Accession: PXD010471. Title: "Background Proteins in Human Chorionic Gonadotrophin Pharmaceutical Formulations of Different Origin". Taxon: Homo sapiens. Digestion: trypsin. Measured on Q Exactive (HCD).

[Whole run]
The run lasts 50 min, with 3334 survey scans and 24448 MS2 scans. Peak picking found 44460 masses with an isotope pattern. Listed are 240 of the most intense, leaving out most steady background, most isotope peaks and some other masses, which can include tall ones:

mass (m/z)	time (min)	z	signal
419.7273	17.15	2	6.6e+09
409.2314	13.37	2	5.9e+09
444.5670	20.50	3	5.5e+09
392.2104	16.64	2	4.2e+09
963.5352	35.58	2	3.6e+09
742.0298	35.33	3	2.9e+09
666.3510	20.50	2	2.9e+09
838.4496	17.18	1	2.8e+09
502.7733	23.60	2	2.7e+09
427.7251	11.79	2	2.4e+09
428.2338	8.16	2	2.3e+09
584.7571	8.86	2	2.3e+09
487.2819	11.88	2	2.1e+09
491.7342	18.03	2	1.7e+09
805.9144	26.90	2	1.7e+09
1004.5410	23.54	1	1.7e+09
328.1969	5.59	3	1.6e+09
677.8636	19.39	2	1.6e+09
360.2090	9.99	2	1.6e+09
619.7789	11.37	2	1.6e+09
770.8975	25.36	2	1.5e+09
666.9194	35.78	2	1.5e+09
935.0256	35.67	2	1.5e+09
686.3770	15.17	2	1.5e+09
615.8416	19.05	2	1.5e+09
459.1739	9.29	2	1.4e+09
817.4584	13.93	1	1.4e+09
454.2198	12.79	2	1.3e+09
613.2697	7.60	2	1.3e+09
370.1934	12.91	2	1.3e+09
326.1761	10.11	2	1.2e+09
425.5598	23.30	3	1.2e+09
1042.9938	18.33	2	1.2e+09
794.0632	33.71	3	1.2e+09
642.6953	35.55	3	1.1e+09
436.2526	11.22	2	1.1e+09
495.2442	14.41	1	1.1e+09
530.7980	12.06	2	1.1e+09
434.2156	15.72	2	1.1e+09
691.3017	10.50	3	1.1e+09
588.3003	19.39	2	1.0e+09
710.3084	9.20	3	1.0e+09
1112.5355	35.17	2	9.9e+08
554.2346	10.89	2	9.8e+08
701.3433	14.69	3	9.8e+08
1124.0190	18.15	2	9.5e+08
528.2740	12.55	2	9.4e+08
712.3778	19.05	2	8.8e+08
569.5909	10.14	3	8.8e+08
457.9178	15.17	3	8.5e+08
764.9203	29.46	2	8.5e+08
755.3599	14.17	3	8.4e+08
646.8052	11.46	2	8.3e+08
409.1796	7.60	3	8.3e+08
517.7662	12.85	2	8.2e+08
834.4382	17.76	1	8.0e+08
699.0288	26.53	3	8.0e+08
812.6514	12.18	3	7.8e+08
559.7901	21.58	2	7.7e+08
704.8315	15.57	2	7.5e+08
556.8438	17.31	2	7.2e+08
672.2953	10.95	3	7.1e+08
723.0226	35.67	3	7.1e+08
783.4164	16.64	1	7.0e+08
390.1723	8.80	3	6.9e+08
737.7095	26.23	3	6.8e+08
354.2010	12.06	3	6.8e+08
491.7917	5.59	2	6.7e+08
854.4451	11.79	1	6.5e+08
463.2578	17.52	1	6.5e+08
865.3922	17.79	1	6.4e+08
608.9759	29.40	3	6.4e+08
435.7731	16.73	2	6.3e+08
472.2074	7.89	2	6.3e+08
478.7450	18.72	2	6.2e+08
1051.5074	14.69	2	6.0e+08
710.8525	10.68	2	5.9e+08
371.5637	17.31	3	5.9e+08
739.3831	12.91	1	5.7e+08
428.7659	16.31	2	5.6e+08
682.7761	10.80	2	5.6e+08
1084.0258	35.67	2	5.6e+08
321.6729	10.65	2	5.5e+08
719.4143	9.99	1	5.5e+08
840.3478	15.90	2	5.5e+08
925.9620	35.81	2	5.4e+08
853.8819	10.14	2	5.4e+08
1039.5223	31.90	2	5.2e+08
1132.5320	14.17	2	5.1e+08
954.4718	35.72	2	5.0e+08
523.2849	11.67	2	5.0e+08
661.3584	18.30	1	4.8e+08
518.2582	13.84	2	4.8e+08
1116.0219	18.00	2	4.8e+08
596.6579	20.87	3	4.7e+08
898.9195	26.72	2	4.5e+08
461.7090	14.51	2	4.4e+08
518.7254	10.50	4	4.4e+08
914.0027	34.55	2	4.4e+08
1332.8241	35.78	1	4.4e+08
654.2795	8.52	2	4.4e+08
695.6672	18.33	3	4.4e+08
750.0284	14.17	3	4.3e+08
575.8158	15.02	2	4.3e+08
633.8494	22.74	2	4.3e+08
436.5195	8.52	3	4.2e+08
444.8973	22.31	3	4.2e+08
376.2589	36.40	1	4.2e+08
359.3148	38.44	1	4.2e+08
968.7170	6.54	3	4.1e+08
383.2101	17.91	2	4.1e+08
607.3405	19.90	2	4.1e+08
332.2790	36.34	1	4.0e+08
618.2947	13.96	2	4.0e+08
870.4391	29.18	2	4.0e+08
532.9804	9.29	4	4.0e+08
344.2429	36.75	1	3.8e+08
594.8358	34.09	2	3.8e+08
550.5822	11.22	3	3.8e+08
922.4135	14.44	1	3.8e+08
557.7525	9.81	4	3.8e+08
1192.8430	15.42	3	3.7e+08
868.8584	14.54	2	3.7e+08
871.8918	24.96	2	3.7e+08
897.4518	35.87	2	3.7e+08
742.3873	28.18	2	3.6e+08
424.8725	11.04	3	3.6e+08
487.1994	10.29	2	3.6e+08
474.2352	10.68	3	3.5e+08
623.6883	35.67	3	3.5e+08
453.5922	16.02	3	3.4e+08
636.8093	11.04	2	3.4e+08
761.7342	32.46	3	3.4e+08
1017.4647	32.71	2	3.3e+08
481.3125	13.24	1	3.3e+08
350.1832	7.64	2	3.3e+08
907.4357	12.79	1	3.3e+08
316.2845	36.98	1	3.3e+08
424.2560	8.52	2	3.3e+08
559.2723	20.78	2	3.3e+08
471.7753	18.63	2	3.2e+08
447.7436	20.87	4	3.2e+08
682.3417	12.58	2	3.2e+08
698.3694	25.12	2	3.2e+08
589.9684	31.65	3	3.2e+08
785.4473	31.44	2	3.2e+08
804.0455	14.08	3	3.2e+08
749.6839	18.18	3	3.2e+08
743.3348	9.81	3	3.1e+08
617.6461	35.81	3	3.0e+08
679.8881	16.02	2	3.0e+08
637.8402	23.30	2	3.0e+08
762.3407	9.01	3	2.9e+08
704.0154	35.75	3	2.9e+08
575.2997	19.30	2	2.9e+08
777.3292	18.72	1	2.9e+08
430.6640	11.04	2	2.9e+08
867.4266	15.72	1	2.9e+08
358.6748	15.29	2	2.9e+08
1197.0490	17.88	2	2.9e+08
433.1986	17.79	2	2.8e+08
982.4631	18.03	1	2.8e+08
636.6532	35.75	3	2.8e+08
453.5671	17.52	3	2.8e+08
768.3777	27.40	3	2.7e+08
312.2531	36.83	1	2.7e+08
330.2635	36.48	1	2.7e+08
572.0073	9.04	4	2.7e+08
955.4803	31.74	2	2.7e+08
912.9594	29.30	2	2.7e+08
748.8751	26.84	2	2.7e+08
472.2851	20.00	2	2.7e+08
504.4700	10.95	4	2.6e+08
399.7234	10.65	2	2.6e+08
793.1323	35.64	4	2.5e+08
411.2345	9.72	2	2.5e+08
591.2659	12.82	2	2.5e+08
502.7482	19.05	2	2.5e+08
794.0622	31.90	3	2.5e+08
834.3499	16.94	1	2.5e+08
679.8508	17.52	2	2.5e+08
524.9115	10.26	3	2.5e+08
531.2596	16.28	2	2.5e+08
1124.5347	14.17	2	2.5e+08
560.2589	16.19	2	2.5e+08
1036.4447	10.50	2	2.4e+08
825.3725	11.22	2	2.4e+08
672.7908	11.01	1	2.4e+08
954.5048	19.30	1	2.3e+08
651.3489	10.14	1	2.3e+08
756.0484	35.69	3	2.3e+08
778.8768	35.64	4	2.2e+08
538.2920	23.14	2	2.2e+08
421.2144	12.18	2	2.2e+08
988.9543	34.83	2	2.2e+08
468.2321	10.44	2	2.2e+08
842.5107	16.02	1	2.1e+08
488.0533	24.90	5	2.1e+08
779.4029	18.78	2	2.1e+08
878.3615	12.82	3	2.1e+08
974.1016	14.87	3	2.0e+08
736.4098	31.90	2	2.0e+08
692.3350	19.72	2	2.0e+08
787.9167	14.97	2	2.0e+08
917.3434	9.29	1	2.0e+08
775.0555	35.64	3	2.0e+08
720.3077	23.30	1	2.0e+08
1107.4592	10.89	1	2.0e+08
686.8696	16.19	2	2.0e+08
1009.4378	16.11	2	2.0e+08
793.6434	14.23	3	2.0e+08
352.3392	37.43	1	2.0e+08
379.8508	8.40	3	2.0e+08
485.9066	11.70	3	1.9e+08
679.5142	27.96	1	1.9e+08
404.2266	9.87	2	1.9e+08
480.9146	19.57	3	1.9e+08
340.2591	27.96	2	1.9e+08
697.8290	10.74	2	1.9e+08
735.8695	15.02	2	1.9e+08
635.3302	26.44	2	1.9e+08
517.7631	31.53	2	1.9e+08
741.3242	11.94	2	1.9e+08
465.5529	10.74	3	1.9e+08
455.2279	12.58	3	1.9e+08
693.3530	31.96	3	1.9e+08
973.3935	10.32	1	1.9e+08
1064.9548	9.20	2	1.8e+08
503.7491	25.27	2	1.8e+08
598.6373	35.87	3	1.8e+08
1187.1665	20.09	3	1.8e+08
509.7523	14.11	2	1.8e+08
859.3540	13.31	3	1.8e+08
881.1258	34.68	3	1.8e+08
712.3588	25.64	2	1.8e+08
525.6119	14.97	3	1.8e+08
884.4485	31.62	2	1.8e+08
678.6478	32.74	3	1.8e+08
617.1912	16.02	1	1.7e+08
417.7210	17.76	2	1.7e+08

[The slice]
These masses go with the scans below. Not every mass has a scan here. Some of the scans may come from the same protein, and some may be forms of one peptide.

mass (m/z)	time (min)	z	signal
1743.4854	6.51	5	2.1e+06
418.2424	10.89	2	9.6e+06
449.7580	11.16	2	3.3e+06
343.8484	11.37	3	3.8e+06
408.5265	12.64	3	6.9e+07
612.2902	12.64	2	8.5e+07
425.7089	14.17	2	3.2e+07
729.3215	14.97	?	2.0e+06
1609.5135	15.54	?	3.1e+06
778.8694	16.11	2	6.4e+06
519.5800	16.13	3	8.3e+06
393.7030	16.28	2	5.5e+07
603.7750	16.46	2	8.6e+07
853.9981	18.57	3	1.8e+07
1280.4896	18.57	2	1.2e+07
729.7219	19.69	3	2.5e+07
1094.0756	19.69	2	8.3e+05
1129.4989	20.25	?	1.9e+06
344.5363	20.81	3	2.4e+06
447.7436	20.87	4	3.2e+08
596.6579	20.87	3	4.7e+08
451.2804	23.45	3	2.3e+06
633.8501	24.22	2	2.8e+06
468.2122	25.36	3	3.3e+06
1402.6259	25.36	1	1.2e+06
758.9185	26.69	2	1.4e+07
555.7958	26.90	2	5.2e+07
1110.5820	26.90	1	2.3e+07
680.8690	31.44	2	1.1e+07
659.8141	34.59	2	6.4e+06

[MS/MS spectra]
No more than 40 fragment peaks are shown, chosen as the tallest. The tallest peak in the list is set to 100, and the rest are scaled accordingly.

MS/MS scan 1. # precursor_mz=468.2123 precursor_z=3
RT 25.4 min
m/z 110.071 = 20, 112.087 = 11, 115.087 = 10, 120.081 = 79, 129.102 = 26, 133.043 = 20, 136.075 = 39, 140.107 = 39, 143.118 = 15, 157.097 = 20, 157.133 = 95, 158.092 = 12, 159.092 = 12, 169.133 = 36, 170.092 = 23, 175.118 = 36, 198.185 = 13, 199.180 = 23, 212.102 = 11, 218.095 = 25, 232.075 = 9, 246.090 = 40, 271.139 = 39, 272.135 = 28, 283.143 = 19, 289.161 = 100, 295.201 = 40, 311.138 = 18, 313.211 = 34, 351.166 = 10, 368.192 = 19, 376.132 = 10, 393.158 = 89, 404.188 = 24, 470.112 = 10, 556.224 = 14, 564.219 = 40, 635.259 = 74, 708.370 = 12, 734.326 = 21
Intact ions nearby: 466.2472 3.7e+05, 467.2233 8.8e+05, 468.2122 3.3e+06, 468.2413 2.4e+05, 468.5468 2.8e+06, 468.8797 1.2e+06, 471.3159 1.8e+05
Ions assigned: 175.118 = y(1), 289.161 = y(2), 404.188 = y(3), 564.219 = y(4), 635.259 = y(5), 734.326 = y(6), 246.090 = b(2), 393.158 = b(3), 556.224 = b(4), 158.092 = y(1)-NH3, 272.135 = y(2)-NH3, 376.132 = b(3)-NH3, 218.095 = a(2), 232.075 = AC(+57.02) internal, 283.143 = FY-CO internal, 311.138 = FY internal, 112.087 = imm(R-NH3), 120.081 = imm(F), 133.043 = imm(C(cam)), 136.075 = imm(Y)
Interpretation: NMFYIVAC(+57.02)DNR (near certain, 99%)

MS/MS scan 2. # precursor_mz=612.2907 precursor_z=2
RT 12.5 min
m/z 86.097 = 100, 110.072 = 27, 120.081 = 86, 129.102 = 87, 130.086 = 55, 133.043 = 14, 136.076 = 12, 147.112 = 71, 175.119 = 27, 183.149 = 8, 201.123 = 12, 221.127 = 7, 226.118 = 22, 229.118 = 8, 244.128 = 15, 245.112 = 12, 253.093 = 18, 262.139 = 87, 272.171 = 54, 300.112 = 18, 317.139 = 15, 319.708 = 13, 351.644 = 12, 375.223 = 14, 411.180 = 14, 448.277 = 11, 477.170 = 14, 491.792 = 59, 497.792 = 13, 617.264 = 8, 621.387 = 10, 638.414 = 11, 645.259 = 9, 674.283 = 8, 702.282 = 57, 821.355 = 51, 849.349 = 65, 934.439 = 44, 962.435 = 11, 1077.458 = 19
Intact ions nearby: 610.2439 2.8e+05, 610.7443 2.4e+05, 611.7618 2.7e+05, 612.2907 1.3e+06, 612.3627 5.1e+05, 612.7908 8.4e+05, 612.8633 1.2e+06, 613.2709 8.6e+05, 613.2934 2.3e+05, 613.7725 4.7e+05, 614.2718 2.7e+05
Ions assigned: 147.112 = y(1), 262.139 = y(2), 375.223 = y(3), 317.139 = b(2), 477.170 = b(3), 645.259 = b(5), 702.282 = b(6), 351.644 = b(6)^2+, 849.349 = b(7), 962.435 = b(8), 1077.458 = b(9), 129.102 = y(1)-H2O, 130.086 = y(1)-NH3, 244.128 = y(2)-H2O, 245.112 = y(2)-NH3, 300.112 = b(2)-NH3, 133.043 = a(1), 617.264 = a(5), 674.283 = a(6), 821.355 = a(7), 934.439 = a(8), 201.123 = ID-CO internal, 226.118 = PAG internal, 229.118 = ID internal, 86.097 = imm(L/I), 120.081 = imm(F)
Interpretation: C(+57.02)RC(+57.02)PAGFIDK (near certain, 99%)

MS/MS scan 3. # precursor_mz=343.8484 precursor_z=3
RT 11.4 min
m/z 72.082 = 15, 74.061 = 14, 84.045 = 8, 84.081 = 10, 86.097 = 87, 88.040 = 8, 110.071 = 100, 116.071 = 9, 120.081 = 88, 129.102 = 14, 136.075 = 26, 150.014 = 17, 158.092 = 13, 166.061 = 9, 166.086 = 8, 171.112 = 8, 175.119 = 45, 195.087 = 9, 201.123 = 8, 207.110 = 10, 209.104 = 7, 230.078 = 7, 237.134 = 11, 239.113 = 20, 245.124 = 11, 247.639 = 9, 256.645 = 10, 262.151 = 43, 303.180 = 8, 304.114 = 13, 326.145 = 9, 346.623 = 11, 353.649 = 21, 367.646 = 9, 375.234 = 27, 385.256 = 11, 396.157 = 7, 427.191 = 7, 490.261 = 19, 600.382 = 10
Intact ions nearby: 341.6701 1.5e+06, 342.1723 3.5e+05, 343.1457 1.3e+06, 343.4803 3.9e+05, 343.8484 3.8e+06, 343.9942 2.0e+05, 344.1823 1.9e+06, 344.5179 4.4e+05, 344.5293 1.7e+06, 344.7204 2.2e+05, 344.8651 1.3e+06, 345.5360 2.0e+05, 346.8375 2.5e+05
Ions assigned: 175.119 = y(1), 262.151 = y(2), 375.234 = y(3), 490.261 = y(4), 326.145 = b(3), 427.191 = b(4), 158.092 = y(1)-NH3, 245.124 = y(2)-NH3, 201.123 = LS internal, 239.113 = TH internal, 74.061 = imm(T), 86.097 = imm(L/I), 88.040 = imm(D), 110.071 = imm(H)
Interpretation: STHTLDLSR (near certain, 99%)

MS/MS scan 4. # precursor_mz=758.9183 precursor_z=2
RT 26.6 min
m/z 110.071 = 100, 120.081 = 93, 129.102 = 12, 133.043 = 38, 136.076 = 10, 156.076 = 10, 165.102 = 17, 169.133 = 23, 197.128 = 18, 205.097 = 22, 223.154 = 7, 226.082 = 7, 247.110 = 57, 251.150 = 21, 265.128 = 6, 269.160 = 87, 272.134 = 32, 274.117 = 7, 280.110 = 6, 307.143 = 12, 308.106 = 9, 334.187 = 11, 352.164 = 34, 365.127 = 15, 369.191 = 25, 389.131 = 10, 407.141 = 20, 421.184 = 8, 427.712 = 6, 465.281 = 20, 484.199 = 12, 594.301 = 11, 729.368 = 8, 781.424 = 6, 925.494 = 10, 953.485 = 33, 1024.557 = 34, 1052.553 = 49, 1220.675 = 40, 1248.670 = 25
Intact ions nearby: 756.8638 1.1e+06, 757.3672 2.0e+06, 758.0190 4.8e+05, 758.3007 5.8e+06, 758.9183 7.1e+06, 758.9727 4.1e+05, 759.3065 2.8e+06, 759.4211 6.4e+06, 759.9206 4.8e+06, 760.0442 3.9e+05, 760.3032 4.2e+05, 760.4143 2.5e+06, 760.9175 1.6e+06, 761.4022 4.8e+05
Ions assigned: 269.160 = y(2), 465.281 = y(4), 272.134 = b(2), 369.191 = b(3), 594.301 = b(5), 427.712 = b(7)^2+, 953.485 = b(8), 1052.553 = b(9), 1248.670 = b(11), 251.150 = y(2)-H2O, 352.164 = b(3)-NH3, 925.494 = a(8), 1024.557 = a(9), 1220.675 = a(11), 169.133 = PV-CO internal, 197.128 = PV internal, 334.187 = PVH internal, 110.071 = imm(H), 136.076 = imm(Y)
Interpretation: RDPPQYPVVPVHL (near certain, 99%)

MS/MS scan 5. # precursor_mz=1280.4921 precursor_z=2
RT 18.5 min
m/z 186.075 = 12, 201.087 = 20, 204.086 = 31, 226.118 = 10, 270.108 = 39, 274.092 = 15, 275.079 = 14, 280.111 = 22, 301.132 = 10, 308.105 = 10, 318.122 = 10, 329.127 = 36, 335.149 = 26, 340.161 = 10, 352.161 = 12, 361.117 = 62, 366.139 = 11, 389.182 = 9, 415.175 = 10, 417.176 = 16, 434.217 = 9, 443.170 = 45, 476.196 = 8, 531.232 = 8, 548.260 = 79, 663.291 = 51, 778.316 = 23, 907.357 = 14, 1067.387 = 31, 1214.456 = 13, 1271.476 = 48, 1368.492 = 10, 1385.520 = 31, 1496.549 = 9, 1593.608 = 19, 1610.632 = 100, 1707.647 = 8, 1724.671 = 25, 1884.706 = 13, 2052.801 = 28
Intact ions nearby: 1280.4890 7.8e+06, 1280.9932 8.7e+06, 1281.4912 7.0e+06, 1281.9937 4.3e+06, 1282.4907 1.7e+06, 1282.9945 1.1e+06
Ions assigned: 335.149 = y(2), 434.217 = y(3), 548.260 = y(4), 663.291 = y(5), 778.316 = y(6), 907.357 = y(7), 1067.387 = y(8), 1214.456 = y(9), 1271.476 = y(10), 1385.520 = y(11), 1610.632 = y(13), 1724.671 = y(14), 1884.706 = y(15), 2052.801 = y(17), 201.087 = b(2), 361.117 = b(3), 318.122 = y(2)-NH3, 531.232 = y(4)-NH3, 1368.492 = y(11)-NH3, 1496.549 = y(12)-NH3, 1593.608 = y(13)-NH3, 1707.647 = y(14)-NH3, 226.118 = PQ internal, 275.079 = C(+57.02)N internal, 280.111 = C(+57.02)F-CO internal, 308.105 = C(+57.02)F internal, 329.127 = PAC(+57.02) internal, 340.161 = NPQ internal, 443.170 = PAC(+57.02)N internal, 476.196 = C(+57.02)FPA internal
Interpretation: AEC(+57.02)FPAC(+57.02)NPQNGFC(+57.02)EDDNVC(+57.02)R (near certain, 99%)

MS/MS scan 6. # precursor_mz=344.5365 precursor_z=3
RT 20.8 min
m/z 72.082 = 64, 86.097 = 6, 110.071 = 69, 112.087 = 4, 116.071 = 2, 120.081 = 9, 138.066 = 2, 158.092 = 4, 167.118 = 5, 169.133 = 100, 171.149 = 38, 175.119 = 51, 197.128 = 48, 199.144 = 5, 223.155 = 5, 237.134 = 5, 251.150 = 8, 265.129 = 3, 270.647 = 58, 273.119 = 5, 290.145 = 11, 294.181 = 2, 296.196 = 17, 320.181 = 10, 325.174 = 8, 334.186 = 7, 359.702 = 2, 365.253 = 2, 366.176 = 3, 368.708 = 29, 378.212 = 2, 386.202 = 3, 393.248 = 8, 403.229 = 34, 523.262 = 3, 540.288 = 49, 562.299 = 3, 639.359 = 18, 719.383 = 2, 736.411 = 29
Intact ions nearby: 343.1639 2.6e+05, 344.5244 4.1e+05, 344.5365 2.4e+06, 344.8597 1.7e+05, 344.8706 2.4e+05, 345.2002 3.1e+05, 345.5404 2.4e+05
Ions assigned: 175.119 = y(1), 290.145 = y(2), 403.229 = y(3), 540.288 = y(4), 270.647 = y(4)^2+, 639.359 = y(5), 320.181 = y(5)^2+, 736.411 = y(6), 368.708 = y(6)^2+, 197.128 = b(2), 296.196 = b(3), 393.248 = b(4), 158.092 = y(1)-NH3, 273.119 = y(2)-NH3, 386.202 = y(3)-NH3, 523.262 = y(4)-NH3, 719.383 = y(6)-NH3, 359.702 = y(6)-H2O^2+, 169.133 = a(2), 365.253 = a(4), 171.149 = VV-CO internal, 199.144 = VV internal, 223.155 = HL-CO internal, 237.134 = VH internal, 251.150 = HL internal, 334.186 = PVH internal, 366.176 = HLD internal, 562.299 = PVHLD internal, 72.082 = imm(V), 86.097 = imm(L/I), 110.071 = imm(H), 112.087 = imm(R-NH3)
Interpretation: PVVPVHLDR (near certain, 99%)

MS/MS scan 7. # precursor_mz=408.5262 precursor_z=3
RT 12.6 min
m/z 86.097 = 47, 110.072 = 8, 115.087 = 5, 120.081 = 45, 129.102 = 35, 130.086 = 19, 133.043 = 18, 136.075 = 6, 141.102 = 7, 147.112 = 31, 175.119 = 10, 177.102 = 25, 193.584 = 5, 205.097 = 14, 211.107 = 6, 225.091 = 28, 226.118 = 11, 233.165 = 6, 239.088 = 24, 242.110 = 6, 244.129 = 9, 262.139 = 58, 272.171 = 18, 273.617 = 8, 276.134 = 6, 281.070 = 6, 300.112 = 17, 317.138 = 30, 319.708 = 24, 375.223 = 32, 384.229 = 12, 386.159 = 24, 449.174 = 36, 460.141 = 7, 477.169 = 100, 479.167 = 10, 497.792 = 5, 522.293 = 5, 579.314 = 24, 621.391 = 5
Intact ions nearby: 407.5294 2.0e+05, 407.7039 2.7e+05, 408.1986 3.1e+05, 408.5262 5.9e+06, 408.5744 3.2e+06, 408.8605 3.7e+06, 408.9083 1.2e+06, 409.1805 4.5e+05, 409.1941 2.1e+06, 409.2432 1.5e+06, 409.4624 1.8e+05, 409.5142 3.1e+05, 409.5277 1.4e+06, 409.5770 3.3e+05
Same neutral mass as scan 2, at another charge and at about the same time. The peaks in common include that scan's b(2), b(3), y(1), y(2) and y(3).
Ions assigned: 147.112 = y(1), 262.139 = y(2), 375.223 = y(3), 522.293 = y(4), 579.314 = y(5), 317.138 = b(2), 477.169 = b(3), 239.088 = b(3)^2+, 129.102 = y(1)-H2O, 130.086 = y(1)-NH3, 244.129 = y(2)-H2O, 300.112 = b(2)-NH3, 460.141 = b(3)-NH3, 133.043 = a(1), 449.174 = a(3), 177.102 = GF-CO internal, 205.097 = GF internal, 226.118 = PAG internal, 276.134 = AGF internal, 86.097 = imm(L/I), 120.081 = imm(F)
Interpretation: C(+57.02)RC(+57.02)PAGFIDK (near certain, 99%)

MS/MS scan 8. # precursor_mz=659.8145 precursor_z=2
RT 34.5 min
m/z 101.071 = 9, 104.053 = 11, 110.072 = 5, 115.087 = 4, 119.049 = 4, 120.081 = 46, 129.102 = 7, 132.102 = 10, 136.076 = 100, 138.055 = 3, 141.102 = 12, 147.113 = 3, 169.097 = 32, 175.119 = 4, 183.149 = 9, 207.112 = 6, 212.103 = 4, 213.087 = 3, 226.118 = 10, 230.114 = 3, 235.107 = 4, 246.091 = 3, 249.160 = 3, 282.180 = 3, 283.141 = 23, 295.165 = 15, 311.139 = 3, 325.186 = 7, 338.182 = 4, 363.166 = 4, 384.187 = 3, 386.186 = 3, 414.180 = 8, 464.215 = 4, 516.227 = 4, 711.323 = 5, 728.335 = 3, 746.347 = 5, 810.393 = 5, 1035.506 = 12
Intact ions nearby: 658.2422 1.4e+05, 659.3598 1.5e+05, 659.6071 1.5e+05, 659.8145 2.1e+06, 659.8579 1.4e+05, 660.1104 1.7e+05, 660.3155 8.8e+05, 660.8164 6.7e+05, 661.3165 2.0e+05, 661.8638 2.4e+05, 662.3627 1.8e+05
Ions assigned: 132.102 = y(1), 295.165 = y(2), 235.107 = b(2), 363.166 = b(3), 464.215 = b(4), 746.347 = b(7), 728.335 = b(7)-H2O, 207.112 = a(2), 141.102 = PA-CO internal, 169.097 = PA internal, 212.103 = QT-H2O internal, 230.114 = QT internal, 246.091 = NM internal, 283.141 = PAN internal, 311.139 = FY internal, 384.187 = TPAN internal, 414.180 = PANM internal, 101.071 = imm(Q), 104.053 = imm(M), 120.081 = imm(F), 136.076 = imm(Y)
Interpretation: YAQTPANMFYI (very likely, 85%)

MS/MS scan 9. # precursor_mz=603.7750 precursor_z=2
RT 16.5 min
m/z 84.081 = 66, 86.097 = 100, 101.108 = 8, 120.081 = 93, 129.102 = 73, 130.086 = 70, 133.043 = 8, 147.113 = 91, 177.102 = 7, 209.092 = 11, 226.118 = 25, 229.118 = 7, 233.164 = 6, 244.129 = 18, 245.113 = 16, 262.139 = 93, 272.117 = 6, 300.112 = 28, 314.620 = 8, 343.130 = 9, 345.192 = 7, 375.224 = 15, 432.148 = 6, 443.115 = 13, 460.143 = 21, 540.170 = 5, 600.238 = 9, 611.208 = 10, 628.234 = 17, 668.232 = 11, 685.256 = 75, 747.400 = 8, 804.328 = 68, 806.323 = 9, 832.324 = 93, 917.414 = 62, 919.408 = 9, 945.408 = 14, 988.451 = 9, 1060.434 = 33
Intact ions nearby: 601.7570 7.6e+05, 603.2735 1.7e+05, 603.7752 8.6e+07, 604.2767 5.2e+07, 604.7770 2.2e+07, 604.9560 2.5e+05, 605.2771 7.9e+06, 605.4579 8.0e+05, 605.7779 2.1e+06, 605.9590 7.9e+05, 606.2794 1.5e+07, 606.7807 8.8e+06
Relative to scan 7, this peptide measures about 17.02 Da lighter. Recurring here: scan 7's y(1), y(2) and y(3). Shifted by that mass: scan 7's b(2) to 300.112, b(3) to 460.143.
Ions assigned: 147.113 = y(1), 262.139 = y(2), 375.224 = y(3), 747.400 = y(7), 300.112 = b(2), 460.143 = b(3), 628.234 = b(5), 314.620 = b(5)^2+, 685.256 = b(6), 343.130 = b(6)^2+, 832.324 = b(7), 945.408 = b(8), 1060.434 = b(9), 129.102 = y(1)-H2O, 130.086 = y(1)-NH3, 244.129 = y(2)-H2O, 245.113 = y(2)-NH3, 443.115 = b(3)-NH3, 540.170 = b(4)-NH3, 611.208 = b(5)-NH3, 668.232 = b(6)-NH3, 272.117 = a(2), 432.148 = a(3), 600.238 = a(5), 804.328 = a(7), 917.414 = a(8), 226.118 = PAG internal, 229.118 = ID internal, 84.081 = imm(K-NH3), 86.097 = imm(L/I), 101.108 = imm(K), 120.081 = imm(F), 133.043 = imm(C(cam))
Interpretation: C(+39.99)RC(+57.02)PAGFIDK (likely, 75%)

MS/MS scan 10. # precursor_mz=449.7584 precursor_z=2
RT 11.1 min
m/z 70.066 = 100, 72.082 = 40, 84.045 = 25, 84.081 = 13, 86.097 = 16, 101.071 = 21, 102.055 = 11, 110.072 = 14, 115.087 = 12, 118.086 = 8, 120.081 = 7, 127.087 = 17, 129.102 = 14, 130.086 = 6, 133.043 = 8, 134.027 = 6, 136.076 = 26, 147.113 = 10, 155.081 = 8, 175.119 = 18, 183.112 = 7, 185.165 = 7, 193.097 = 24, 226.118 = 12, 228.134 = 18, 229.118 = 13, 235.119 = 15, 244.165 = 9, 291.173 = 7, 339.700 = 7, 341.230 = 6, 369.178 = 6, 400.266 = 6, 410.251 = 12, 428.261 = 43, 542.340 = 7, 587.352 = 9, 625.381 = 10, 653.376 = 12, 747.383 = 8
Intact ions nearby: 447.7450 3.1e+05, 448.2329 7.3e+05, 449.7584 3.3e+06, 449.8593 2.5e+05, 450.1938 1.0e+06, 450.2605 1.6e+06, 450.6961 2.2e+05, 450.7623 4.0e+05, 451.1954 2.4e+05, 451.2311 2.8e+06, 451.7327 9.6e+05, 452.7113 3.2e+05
Ions assigned: 118.086 = y(1), 341.230 = b(3), 428.261 = b(4), 653.376 = b(6), 228.134 = y(2)-H2O, 229.118 = y(2)-NH3, 410.251 = b(4)-H2O, 400.266 = a(4), 625.381 = a(6), 226.118 = PQ internal, 70.066 = imm(P), 72.082 = imm(V), 84.045 = imm(Q-NH3), 86.097 = imm(L/I), 101.071 = imm(Q)
Interpretation: RALSPQQV (near certain, 98%)

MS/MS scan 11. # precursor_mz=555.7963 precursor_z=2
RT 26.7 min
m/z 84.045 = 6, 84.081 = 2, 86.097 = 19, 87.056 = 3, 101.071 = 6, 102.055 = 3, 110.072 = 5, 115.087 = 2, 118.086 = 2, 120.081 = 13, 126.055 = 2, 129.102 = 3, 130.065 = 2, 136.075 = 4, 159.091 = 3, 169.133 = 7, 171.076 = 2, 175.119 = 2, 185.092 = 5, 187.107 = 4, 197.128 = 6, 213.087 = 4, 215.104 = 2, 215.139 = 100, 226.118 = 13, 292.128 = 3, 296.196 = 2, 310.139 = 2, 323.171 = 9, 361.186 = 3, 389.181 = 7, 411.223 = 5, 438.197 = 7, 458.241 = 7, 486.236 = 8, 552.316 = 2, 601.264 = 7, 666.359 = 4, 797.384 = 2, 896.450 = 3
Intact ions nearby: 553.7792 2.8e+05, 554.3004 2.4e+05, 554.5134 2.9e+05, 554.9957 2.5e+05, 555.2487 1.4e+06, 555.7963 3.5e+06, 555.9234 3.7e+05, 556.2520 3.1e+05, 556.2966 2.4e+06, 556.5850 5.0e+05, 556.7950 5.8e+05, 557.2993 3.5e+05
Ions assigned: 118.086 = y(1), 215.139 = y(2), 213.087 = b(2), 310.139 = b(3), 438.197 = b(4), 601.264 = b(5), 797.384 = b(7), 896.450 = b(8), 197.128 = y(2)-H2O, 296.196 = y(3)-H2O, 292.128 = b(3)-H2O, 185.092 = a(2), 226.118 = PQ internal, 323.171 = PPQ internal, 389.181 = PQY internal, 486.236 = PPQY internal, 84.045 = imm(Q-NH3), 101.071 = imm(Q), 136.075 = imm(Y)
Interpretation: DPPQYPVVPV (near certain, 99%)

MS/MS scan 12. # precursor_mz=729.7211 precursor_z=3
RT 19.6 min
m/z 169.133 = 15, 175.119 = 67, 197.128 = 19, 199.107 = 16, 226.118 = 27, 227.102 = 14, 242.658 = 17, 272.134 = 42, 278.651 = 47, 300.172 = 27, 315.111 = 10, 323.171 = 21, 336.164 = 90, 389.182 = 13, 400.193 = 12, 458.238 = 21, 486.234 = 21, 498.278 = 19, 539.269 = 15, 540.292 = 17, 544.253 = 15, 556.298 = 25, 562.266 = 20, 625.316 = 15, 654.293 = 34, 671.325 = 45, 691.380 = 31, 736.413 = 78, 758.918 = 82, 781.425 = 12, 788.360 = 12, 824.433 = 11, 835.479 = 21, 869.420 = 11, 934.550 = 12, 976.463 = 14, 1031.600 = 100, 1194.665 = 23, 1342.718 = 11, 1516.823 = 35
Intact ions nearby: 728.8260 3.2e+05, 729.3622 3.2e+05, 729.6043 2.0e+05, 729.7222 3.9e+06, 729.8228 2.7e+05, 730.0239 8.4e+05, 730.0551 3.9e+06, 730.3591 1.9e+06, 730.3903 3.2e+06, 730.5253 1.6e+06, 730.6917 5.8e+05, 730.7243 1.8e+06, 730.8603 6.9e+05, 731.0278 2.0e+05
Relative to scan 6, the neutral mass is about 1155.55 Da heavier. Shared peaks include that scan's y(1), y(4) and y(6).
Ions assigned: 175.119 = y(1), 540.292 = y(4), 736.413 = y(6), 835.479 = y(7), 934.550 = y(8), 1031.600 = y(9), 1194.665 = y(10), 1516.823 = y(13), 758.918 = y(13)^2+, 691.380 = y(17)^3+, 400.193 = b(3), 556.298 = b(4), 278.651 = b(4)^2+, 671.325 = b(5), 336.164 = b(5)^2+, 824.433 = b(14)^2+, 272.134 = y(2)-H2O, 539.269 = b(4)-NH3, 654.293 = b(5)-NH3, 976.463 = b(8)-NH3, 169.133 = PV-CO internal, 197.128 = PV internal, 226.118 = PQ internal, 323.171 = PPQ internal, 389.182 = PQY internal, 486.234 = PPQY internal
Interpretation: DQRRDPPQYPVVPVHLDR (near certain, 99%)

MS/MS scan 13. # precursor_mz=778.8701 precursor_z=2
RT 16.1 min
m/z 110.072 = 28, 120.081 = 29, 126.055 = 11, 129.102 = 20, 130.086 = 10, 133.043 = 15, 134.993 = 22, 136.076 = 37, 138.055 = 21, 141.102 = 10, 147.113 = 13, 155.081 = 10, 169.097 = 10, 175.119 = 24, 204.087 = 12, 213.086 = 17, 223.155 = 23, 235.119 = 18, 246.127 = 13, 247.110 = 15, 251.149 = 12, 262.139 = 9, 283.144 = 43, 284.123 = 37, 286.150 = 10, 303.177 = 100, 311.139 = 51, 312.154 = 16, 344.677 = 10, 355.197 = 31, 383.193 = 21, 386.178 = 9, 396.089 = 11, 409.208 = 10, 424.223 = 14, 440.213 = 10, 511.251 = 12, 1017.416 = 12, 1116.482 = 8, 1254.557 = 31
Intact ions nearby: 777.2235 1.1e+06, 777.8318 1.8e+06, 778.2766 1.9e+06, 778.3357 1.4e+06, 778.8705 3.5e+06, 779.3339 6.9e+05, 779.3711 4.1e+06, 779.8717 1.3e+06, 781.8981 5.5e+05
Ions assigned: 175.119 = y(1), 303.177 = y(2), 311.139 = b(2), 424.223 = b(3), 1254.557 = b(10), 286.150 = y(2)-NH3, 1017.416 = y(8)-NH3, 1116.482 = y(9)-NH3, 283.144 = a(2), 386.178 = DNR internal, 120.081 = imm(F), 133.043 = imm(C(cam)), 136.076 = imm(Y)
Interpretation: FYIVAC(+57.02)DNRDQR (very likely, 85%)

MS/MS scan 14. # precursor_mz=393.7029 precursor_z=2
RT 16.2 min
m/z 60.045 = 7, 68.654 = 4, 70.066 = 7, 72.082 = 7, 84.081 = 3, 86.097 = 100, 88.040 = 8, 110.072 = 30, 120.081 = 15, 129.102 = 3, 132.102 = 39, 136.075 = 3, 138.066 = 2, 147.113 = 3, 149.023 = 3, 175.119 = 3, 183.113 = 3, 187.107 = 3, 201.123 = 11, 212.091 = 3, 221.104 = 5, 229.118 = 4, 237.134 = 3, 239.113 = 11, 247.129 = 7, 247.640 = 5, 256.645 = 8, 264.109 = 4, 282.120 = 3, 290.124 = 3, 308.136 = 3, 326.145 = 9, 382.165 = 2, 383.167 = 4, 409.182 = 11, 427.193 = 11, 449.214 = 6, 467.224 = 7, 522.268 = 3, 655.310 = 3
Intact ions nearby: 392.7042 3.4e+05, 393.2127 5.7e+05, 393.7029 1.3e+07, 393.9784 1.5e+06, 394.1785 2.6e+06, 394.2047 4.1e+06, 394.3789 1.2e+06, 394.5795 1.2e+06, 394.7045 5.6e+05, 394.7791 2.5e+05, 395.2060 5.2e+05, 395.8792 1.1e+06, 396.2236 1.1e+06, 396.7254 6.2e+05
Compared with scan 3, the neutral mass is about 243.13 Da lighter. The peaks in common include that scan's b(3) and b(4). Moved by the same mass: scan 3's y(3) to 132.102 (y(1) here), y(4) to 247.129 (y(2) here).
Ions assigned: 132.102 = y(1), 247.129 = y(2), 326.145 = b(3), 427.193 = b(4), 655.310 = b(6), 229.118 = y(2)-H2O, 308.136 = b(3)-H2O, 409.182 = b(4)-H2O, 522.268 = b(5)-H2O, 60.045 = a(1), 221.104 = TH-H2O internal, 239.113 = TH internal, 467.224 = HTLD internal, 86.097 = imm(L/I), 88.040 = imm(D), 110.072 = imm(H)
Interpretation: STHTLDL (very likely, 95%)

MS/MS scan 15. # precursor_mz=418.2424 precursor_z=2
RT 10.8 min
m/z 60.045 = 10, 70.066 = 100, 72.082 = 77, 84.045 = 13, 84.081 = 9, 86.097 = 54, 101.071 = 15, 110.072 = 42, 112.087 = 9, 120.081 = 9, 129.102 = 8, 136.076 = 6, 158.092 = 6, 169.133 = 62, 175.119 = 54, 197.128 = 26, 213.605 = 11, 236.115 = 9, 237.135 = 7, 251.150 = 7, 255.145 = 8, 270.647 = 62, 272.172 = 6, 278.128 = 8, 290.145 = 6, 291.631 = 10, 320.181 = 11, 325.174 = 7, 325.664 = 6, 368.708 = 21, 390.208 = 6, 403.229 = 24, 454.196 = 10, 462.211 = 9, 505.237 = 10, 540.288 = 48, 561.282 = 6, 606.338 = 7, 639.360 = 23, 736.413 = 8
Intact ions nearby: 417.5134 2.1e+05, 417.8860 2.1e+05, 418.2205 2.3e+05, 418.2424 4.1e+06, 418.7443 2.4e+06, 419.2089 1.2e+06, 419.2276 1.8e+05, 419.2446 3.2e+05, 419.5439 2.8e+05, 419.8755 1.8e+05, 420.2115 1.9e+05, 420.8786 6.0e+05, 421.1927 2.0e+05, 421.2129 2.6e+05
Against scan 6, this peptide measures about 196.12 Da lighter. The peaks in common include scan 6's y(2), y(3), y(4), y(4)^2+, y(5), y(5)^2+, y(6) and y(6)^2+. Moved by the same mass: scan 6's b(4) to 197.128 (b(2) here).
Ions assigned: 175.119 = y(1), 290.145 = y(2), 403.229 = y(3), 540.288 = y(4), 270.647 = y(4)^2+, 639.360 = y(5), 320.181 = y(5)^2+, 736.413 = y(6), 368.708 = y(6)^2+, 197.128 = b(2), 158.092 = y(1)-NH3, 169.133 = a(2), 237.135 = VH internal, 251.150 = HL internal, 70.066 = imm(P), 72.082 = imm(V), 86.097 = imm(L/I), 110.072 = imm(H), 112.087 = imm(R-NH3)
Interpretation: VPVHLDR (near certain, 99%)

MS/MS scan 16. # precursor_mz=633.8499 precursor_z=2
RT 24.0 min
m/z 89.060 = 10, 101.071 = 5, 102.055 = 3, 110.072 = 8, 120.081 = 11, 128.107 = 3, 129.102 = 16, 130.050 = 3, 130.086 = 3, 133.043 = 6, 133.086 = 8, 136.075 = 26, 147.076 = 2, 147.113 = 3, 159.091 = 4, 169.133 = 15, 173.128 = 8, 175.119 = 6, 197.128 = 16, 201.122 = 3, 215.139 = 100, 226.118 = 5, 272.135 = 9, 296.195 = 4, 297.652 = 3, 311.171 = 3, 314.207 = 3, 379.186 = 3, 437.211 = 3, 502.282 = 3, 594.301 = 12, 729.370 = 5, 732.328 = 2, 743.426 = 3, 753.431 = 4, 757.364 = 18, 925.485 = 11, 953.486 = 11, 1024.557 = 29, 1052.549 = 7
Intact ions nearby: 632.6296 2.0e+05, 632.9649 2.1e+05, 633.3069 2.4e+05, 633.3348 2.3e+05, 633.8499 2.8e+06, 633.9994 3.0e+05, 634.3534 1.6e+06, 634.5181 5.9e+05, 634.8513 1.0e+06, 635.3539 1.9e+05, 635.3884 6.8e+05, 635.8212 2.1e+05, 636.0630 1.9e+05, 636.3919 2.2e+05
Against scan 11, the neutral mass is about 156.11 Da heavier. The peaks in common include scan 11's y(2). Shifted by that mass: that scan's b(4) to 594.301 (b(5) here), b(5) to 757.364 (b(6) here), b(7) to 953.486 (b(8) here), b(8) to 1052.549 (b(9) here).
Ions assigned: 215.139 = y(2), 314.207 = y(3), 272.135 = b(2), 594.301 = b(5), 297.652 = b(5)^2+, 757.364 = b(6), 379.186 = b(6)^2+, 953.486 = b(8), 1052.549 = b(9), 197.128 = y(2)-H2O, 296.195 = y(3)-H2O, 729.370 = a(6), 925.485 = a(8), 1024.557 = a(9), 226.118 = PQ internal, 101.071 = imm(Q), 136.075 = imm(Y)
Interpretation: RDPPQYPVVPV (near certain, 99%)

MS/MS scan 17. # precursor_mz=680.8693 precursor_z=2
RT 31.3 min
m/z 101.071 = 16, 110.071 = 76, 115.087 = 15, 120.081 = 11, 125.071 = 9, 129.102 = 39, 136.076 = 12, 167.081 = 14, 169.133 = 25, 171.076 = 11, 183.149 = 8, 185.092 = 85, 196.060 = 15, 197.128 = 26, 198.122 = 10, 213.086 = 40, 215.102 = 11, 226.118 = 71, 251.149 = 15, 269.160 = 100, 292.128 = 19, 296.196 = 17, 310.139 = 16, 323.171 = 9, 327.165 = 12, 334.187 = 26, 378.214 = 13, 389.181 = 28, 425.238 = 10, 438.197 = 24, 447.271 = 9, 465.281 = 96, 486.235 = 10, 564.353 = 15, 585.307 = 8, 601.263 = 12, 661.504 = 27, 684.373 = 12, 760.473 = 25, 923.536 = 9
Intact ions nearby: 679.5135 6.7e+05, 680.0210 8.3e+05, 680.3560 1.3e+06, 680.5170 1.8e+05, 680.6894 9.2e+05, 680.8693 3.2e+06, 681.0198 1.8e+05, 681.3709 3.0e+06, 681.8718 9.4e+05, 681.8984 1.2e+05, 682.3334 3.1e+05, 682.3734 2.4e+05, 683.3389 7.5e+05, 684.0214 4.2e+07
Relative to scan 4, the neutral mass is about 156.10 Da lighter. Shared peaks include scan 4's y(2) and y(4). Moved by the same mass: that scan's b(3) to 213.086 (b(2) here), b(5) to 438.197 (b(4) here).
Ions assigned: 269.160 = y(2), 465.281 = y(4), 564.353 = y(5), 760.473 = y(7), 923.536 = y(8), 213.086 = b(2), 310.139 = b(3), 438.197 = b(4), 601.263 = b(5), 251.149 = y(2)-H2O, 447.271 = y(4)-H2O, 292.128 = b(3)-H2O, 185.092 = a(2), 169.133 = PV-CO internal, 197.128 = PV internal, 198.122 = PQ-CO internal, 226.118 = PQ internal, 296.196 = PVV internal, 323.171 = PPQ internal, 334.187 = PVH internal, 389.181 = PQY internal, 486.235 = PPQY internal, 684.373 = PQYPVV internal, 101.071 = imm(Q), 110.071 = imm(H), 136.076 = imm(Y)
Interpretation: DPPQYPVVPVHL (near certain, 99%)

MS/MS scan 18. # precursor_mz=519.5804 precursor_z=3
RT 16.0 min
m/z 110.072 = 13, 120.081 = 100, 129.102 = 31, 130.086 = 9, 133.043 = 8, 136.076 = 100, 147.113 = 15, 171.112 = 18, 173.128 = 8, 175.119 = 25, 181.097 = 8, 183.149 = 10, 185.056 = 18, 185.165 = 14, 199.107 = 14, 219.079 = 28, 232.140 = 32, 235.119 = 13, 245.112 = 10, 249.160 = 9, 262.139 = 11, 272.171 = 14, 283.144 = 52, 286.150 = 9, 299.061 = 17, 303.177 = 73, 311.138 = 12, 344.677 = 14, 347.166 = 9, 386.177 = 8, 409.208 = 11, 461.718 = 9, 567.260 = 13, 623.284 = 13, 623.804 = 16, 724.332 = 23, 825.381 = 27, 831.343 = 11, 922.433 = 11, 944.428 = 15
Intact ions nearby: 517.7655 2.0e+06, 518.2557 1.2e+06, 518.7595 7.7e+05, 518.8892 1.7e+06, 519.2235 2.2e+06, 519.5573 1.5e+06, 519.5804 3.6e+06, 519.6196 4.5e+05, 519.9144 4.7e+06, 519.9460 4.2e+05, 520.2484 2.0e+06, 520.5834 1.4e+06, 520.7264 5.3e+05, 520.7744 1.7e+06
Same neutral mass as scan 13, in a different charge state and at about the same time. Recurring here: scan 13's b(2), y(1) and y(2).
Ions assigned: 175.119 = y(1), 303.177 = y(2), 344.677 = y(5)^2+, 567.260 = y(9)^2+, 623.804 = y(10)^2+, 311.138 = b(2), 286.150 = y(2)-NH3, 283.144 = a(2), 171.112 = VA internal, 386.177 = DNR internal, 120.081 = imm(F), 133.043 = imm(C(cam)), 136.076 = imm(Y)
Interpretation: FYIVAC(+57.02)DNRDQR (very likely, 85%)

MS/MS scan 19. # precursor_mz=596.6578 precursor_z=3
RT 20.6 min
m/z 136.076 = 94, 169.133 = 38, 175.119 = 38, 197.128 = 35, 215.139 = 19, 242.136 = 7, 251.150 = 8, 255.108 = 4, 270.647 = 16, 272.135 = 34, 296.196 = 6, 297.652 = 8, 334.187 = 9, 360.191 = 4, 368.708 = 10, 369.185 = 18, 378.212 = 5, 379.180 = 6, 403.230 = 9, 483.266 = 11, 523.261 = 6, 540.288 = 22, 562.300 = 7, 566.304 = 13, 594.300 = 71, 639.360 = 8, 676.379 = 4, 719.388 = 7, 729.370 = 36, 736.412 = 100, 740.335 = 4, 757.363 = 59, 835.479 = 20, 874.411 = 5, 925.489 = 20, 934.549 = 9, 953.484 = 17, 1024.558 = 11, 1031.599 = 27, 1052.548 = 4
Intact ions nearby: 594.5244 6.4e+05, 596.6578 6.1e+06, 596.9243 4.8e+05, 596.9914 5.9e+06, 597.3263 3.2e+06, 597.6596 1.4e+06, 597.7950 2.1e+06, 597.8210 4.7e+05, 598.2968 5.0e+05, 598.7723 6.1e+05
Compared with scan 4, this peptide measures about 271.13 Da heavier. Shared peaks include scan 4's b(2), b(3), b(5), b(8) and b(9). Moved by the same mass: that scan's y(2) to 540.288 (y(4) here), y(4) to 736.412 (y(6) here).
Ions assigned: 175.119 = y(1), 403.230 = y(3), 540.288 = y(4), 270.647 = y(4)^2+, 639.360 = y(5), 736.412 = y(6), 368.708 = y(6)^2+, 835.479 = y(7), 934.549 = y(8), 1031.599 = y(9), 272.135 = b(2), 369.185 = b(3), 594.300 = b(5), 297.652 = b(5)^2+, 757.363 = b(6), 379.180 = b(6)^2+, 953.484 = b(8), 1052.548 = b(9), 523.261 = y(4)-NH3, 719.388 = y(6)-NH3, 360.191 = y(6)-NH3^2+, 255.108 = b(2)-NH3, 740.335 = b(6)-NH3, 566.304 = b(10)-H2O^2+, 729.370 = a(6), 925.489 = a(8), 1024.558 = a(9), 169.133 = PV-CO internal, 197.128 = PV internal, 251.150 = HL internal, 296.196 = PVV internal, 334.187 = PVH internal, 562.300 = PVHLD internal, 136.076 = imm(Y)
Interpretation: RDPPQYPVVPVHLDR (near certain, 99%)

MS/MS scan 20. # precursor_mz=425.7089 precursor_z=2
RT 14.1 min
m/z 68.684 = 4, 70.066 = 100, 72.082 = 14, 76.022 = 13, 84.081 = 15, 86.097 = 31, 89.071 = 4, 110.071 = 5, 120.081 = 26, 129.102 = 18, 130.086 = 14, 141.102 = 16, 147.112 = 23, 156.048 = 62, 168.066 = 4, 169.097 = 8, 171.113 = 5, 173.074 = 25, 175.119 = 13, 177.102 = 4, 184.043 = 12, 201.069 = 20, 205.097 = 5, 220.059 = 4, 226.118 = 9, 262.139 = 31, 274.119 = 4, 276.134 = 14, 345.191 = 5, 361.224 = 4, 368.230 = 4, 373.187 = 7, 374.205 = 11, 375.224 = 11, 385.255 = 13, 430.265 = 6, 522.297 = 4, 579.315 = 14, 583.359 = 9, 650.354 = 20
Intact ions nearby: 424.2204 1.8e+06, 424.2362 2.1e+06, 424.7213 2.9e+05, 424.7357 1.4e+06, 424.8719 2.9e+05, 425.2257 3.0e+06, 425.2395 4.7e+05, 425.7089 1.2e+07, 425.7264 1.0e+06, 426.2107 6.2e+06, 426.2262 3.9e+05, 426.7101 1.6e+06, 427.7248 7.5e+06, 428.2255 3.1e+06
Compared with scan 7, this peptide measures about 373.15 Da lighter. Shared peaks include scan 7's y(1), y(2), y(3), y(4) and y(5).
Ions assigned: 147.112 = y(1), 262.139 = y(2), 375.224 = y(3), 522.297 = y(4), 579.315 = y(5), 650.354 = y(6), 374.205 = y(7)^2+, 201.069 = b(2), 129.102 = y(1)-H2O, 130.086 = y(1)-NH3, 76.022 = a(1), 173.074 = a(2), 141.102 = PA-CO internal, 169.097 = PA internal, 177.102 = GF-CO internal, 205.097 = GF internal, 226.118 = PAG internal, 276.134 = AGF internal, 373.187 = PAGF internal, 70.066 = imm(P), 84.081 = imm(K-NH3), 86.097 = imm(L/I), 120.081 = imm(F)
Interpretation: CPAGFIDK (near certain, 99%)

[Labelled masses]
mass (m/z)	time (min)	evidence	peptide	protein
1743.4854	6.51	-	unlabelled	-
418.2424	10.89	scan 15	VPVHLDR	RNASE2 (or a close relative)
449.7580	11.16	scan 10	RALSPQQV	DLK1
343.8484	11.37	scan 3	STHTLDLSR	LGALS3BP
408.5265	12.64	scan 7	C(+57.02)RC(+57.02)PAGFIDK	DLK1
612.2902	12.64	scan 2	C(+57.02)RC(+57.02)PAGFIDK	DLK1
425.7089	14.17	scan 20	CPAGFIDK	DLK1
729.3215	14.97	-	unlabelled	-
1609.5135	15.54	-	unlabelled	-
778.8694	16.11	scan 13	FYIVAC(+57.02)DNRDQR	RNASE2
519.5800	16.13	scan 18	FYIVAC(+57.02)DNRDQR	RNASE2
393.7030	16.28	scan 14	STHTLDL	LGALS3BP (or a close relative)
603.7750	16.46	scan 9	C(+39.99)RC(+57.02)PAGFIDK (uncertain)	DLK1, if the peptide is right
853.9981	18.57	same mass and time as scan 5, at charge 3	AEC(+57.02)FPAC(+57.02)NPQNGFC(+57.02)EDDNVC(+57.02)R	DLK1
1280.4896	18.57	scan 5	AEC(+57.02)FPAC(+57.02)NPQNGFC(+57.02)EDDNVC(+57.02)R	DLK1
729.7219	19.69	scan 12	DQRRDPPQYPVVPVHLDR	RNASE2
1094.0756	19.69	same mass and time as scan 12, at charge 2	DQRRDPPQYPVVPVHLDR	RNASE2
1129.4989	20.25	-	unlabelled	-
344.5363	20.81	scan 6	PVVPVHLDR	RNASE2
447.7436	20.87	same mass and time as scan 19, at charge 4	RDPPQYPVVPVHLDR	RNASE2
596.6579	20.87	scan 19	RDPPQYPVVPVHLDR	RNASE2
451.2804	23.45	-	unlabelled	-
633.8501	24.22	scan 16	RDPPQYPVVPV	RNASE2
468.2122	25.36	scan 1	NMFYIVAC(+57.02)DNR	RNASE2
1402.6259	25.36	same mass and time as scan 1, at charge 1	NMFYIVAC(+57.02)DNR	RNASE2
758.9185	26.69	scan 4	RDPPQYPVVPVHL	RNASE2
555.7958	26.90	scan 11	DPPQYPVVPV	RNASE2
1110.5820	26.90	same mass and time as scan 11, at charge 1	DPPQYPVVPV	RNASE2
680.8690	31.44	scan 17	DPPQYPVVPVHL	RNASE2
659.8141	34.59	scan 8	YAQTPANMFYI	RNASE2

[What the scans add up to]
- Scans 1, 4, 6, 8, 11, 12, 13, 15, 16, 17, 18 and 19: 11 peptides of Non-secretory ribonuclease (RNASE2, P10153). These scans cover residues 125-159 of its 161 residues. 1 of the peptides could also come from a close relative.
- Scans 2, 5, 7, 10 and 20: 4 peptides of Protein delta homolog 1 (DLK1, P80370). These scans cover residues 24-44, 194-203 and 248-255 of its 383 residues. Scan 9 may belong here too.
- Scans 3 and 14: 2 peptides of Galectin-3-binding protein (LGALS3BP, Q08380). These scans cover residues 129-137 of its 585 residues. 1 of the peptides could also come from a close relative.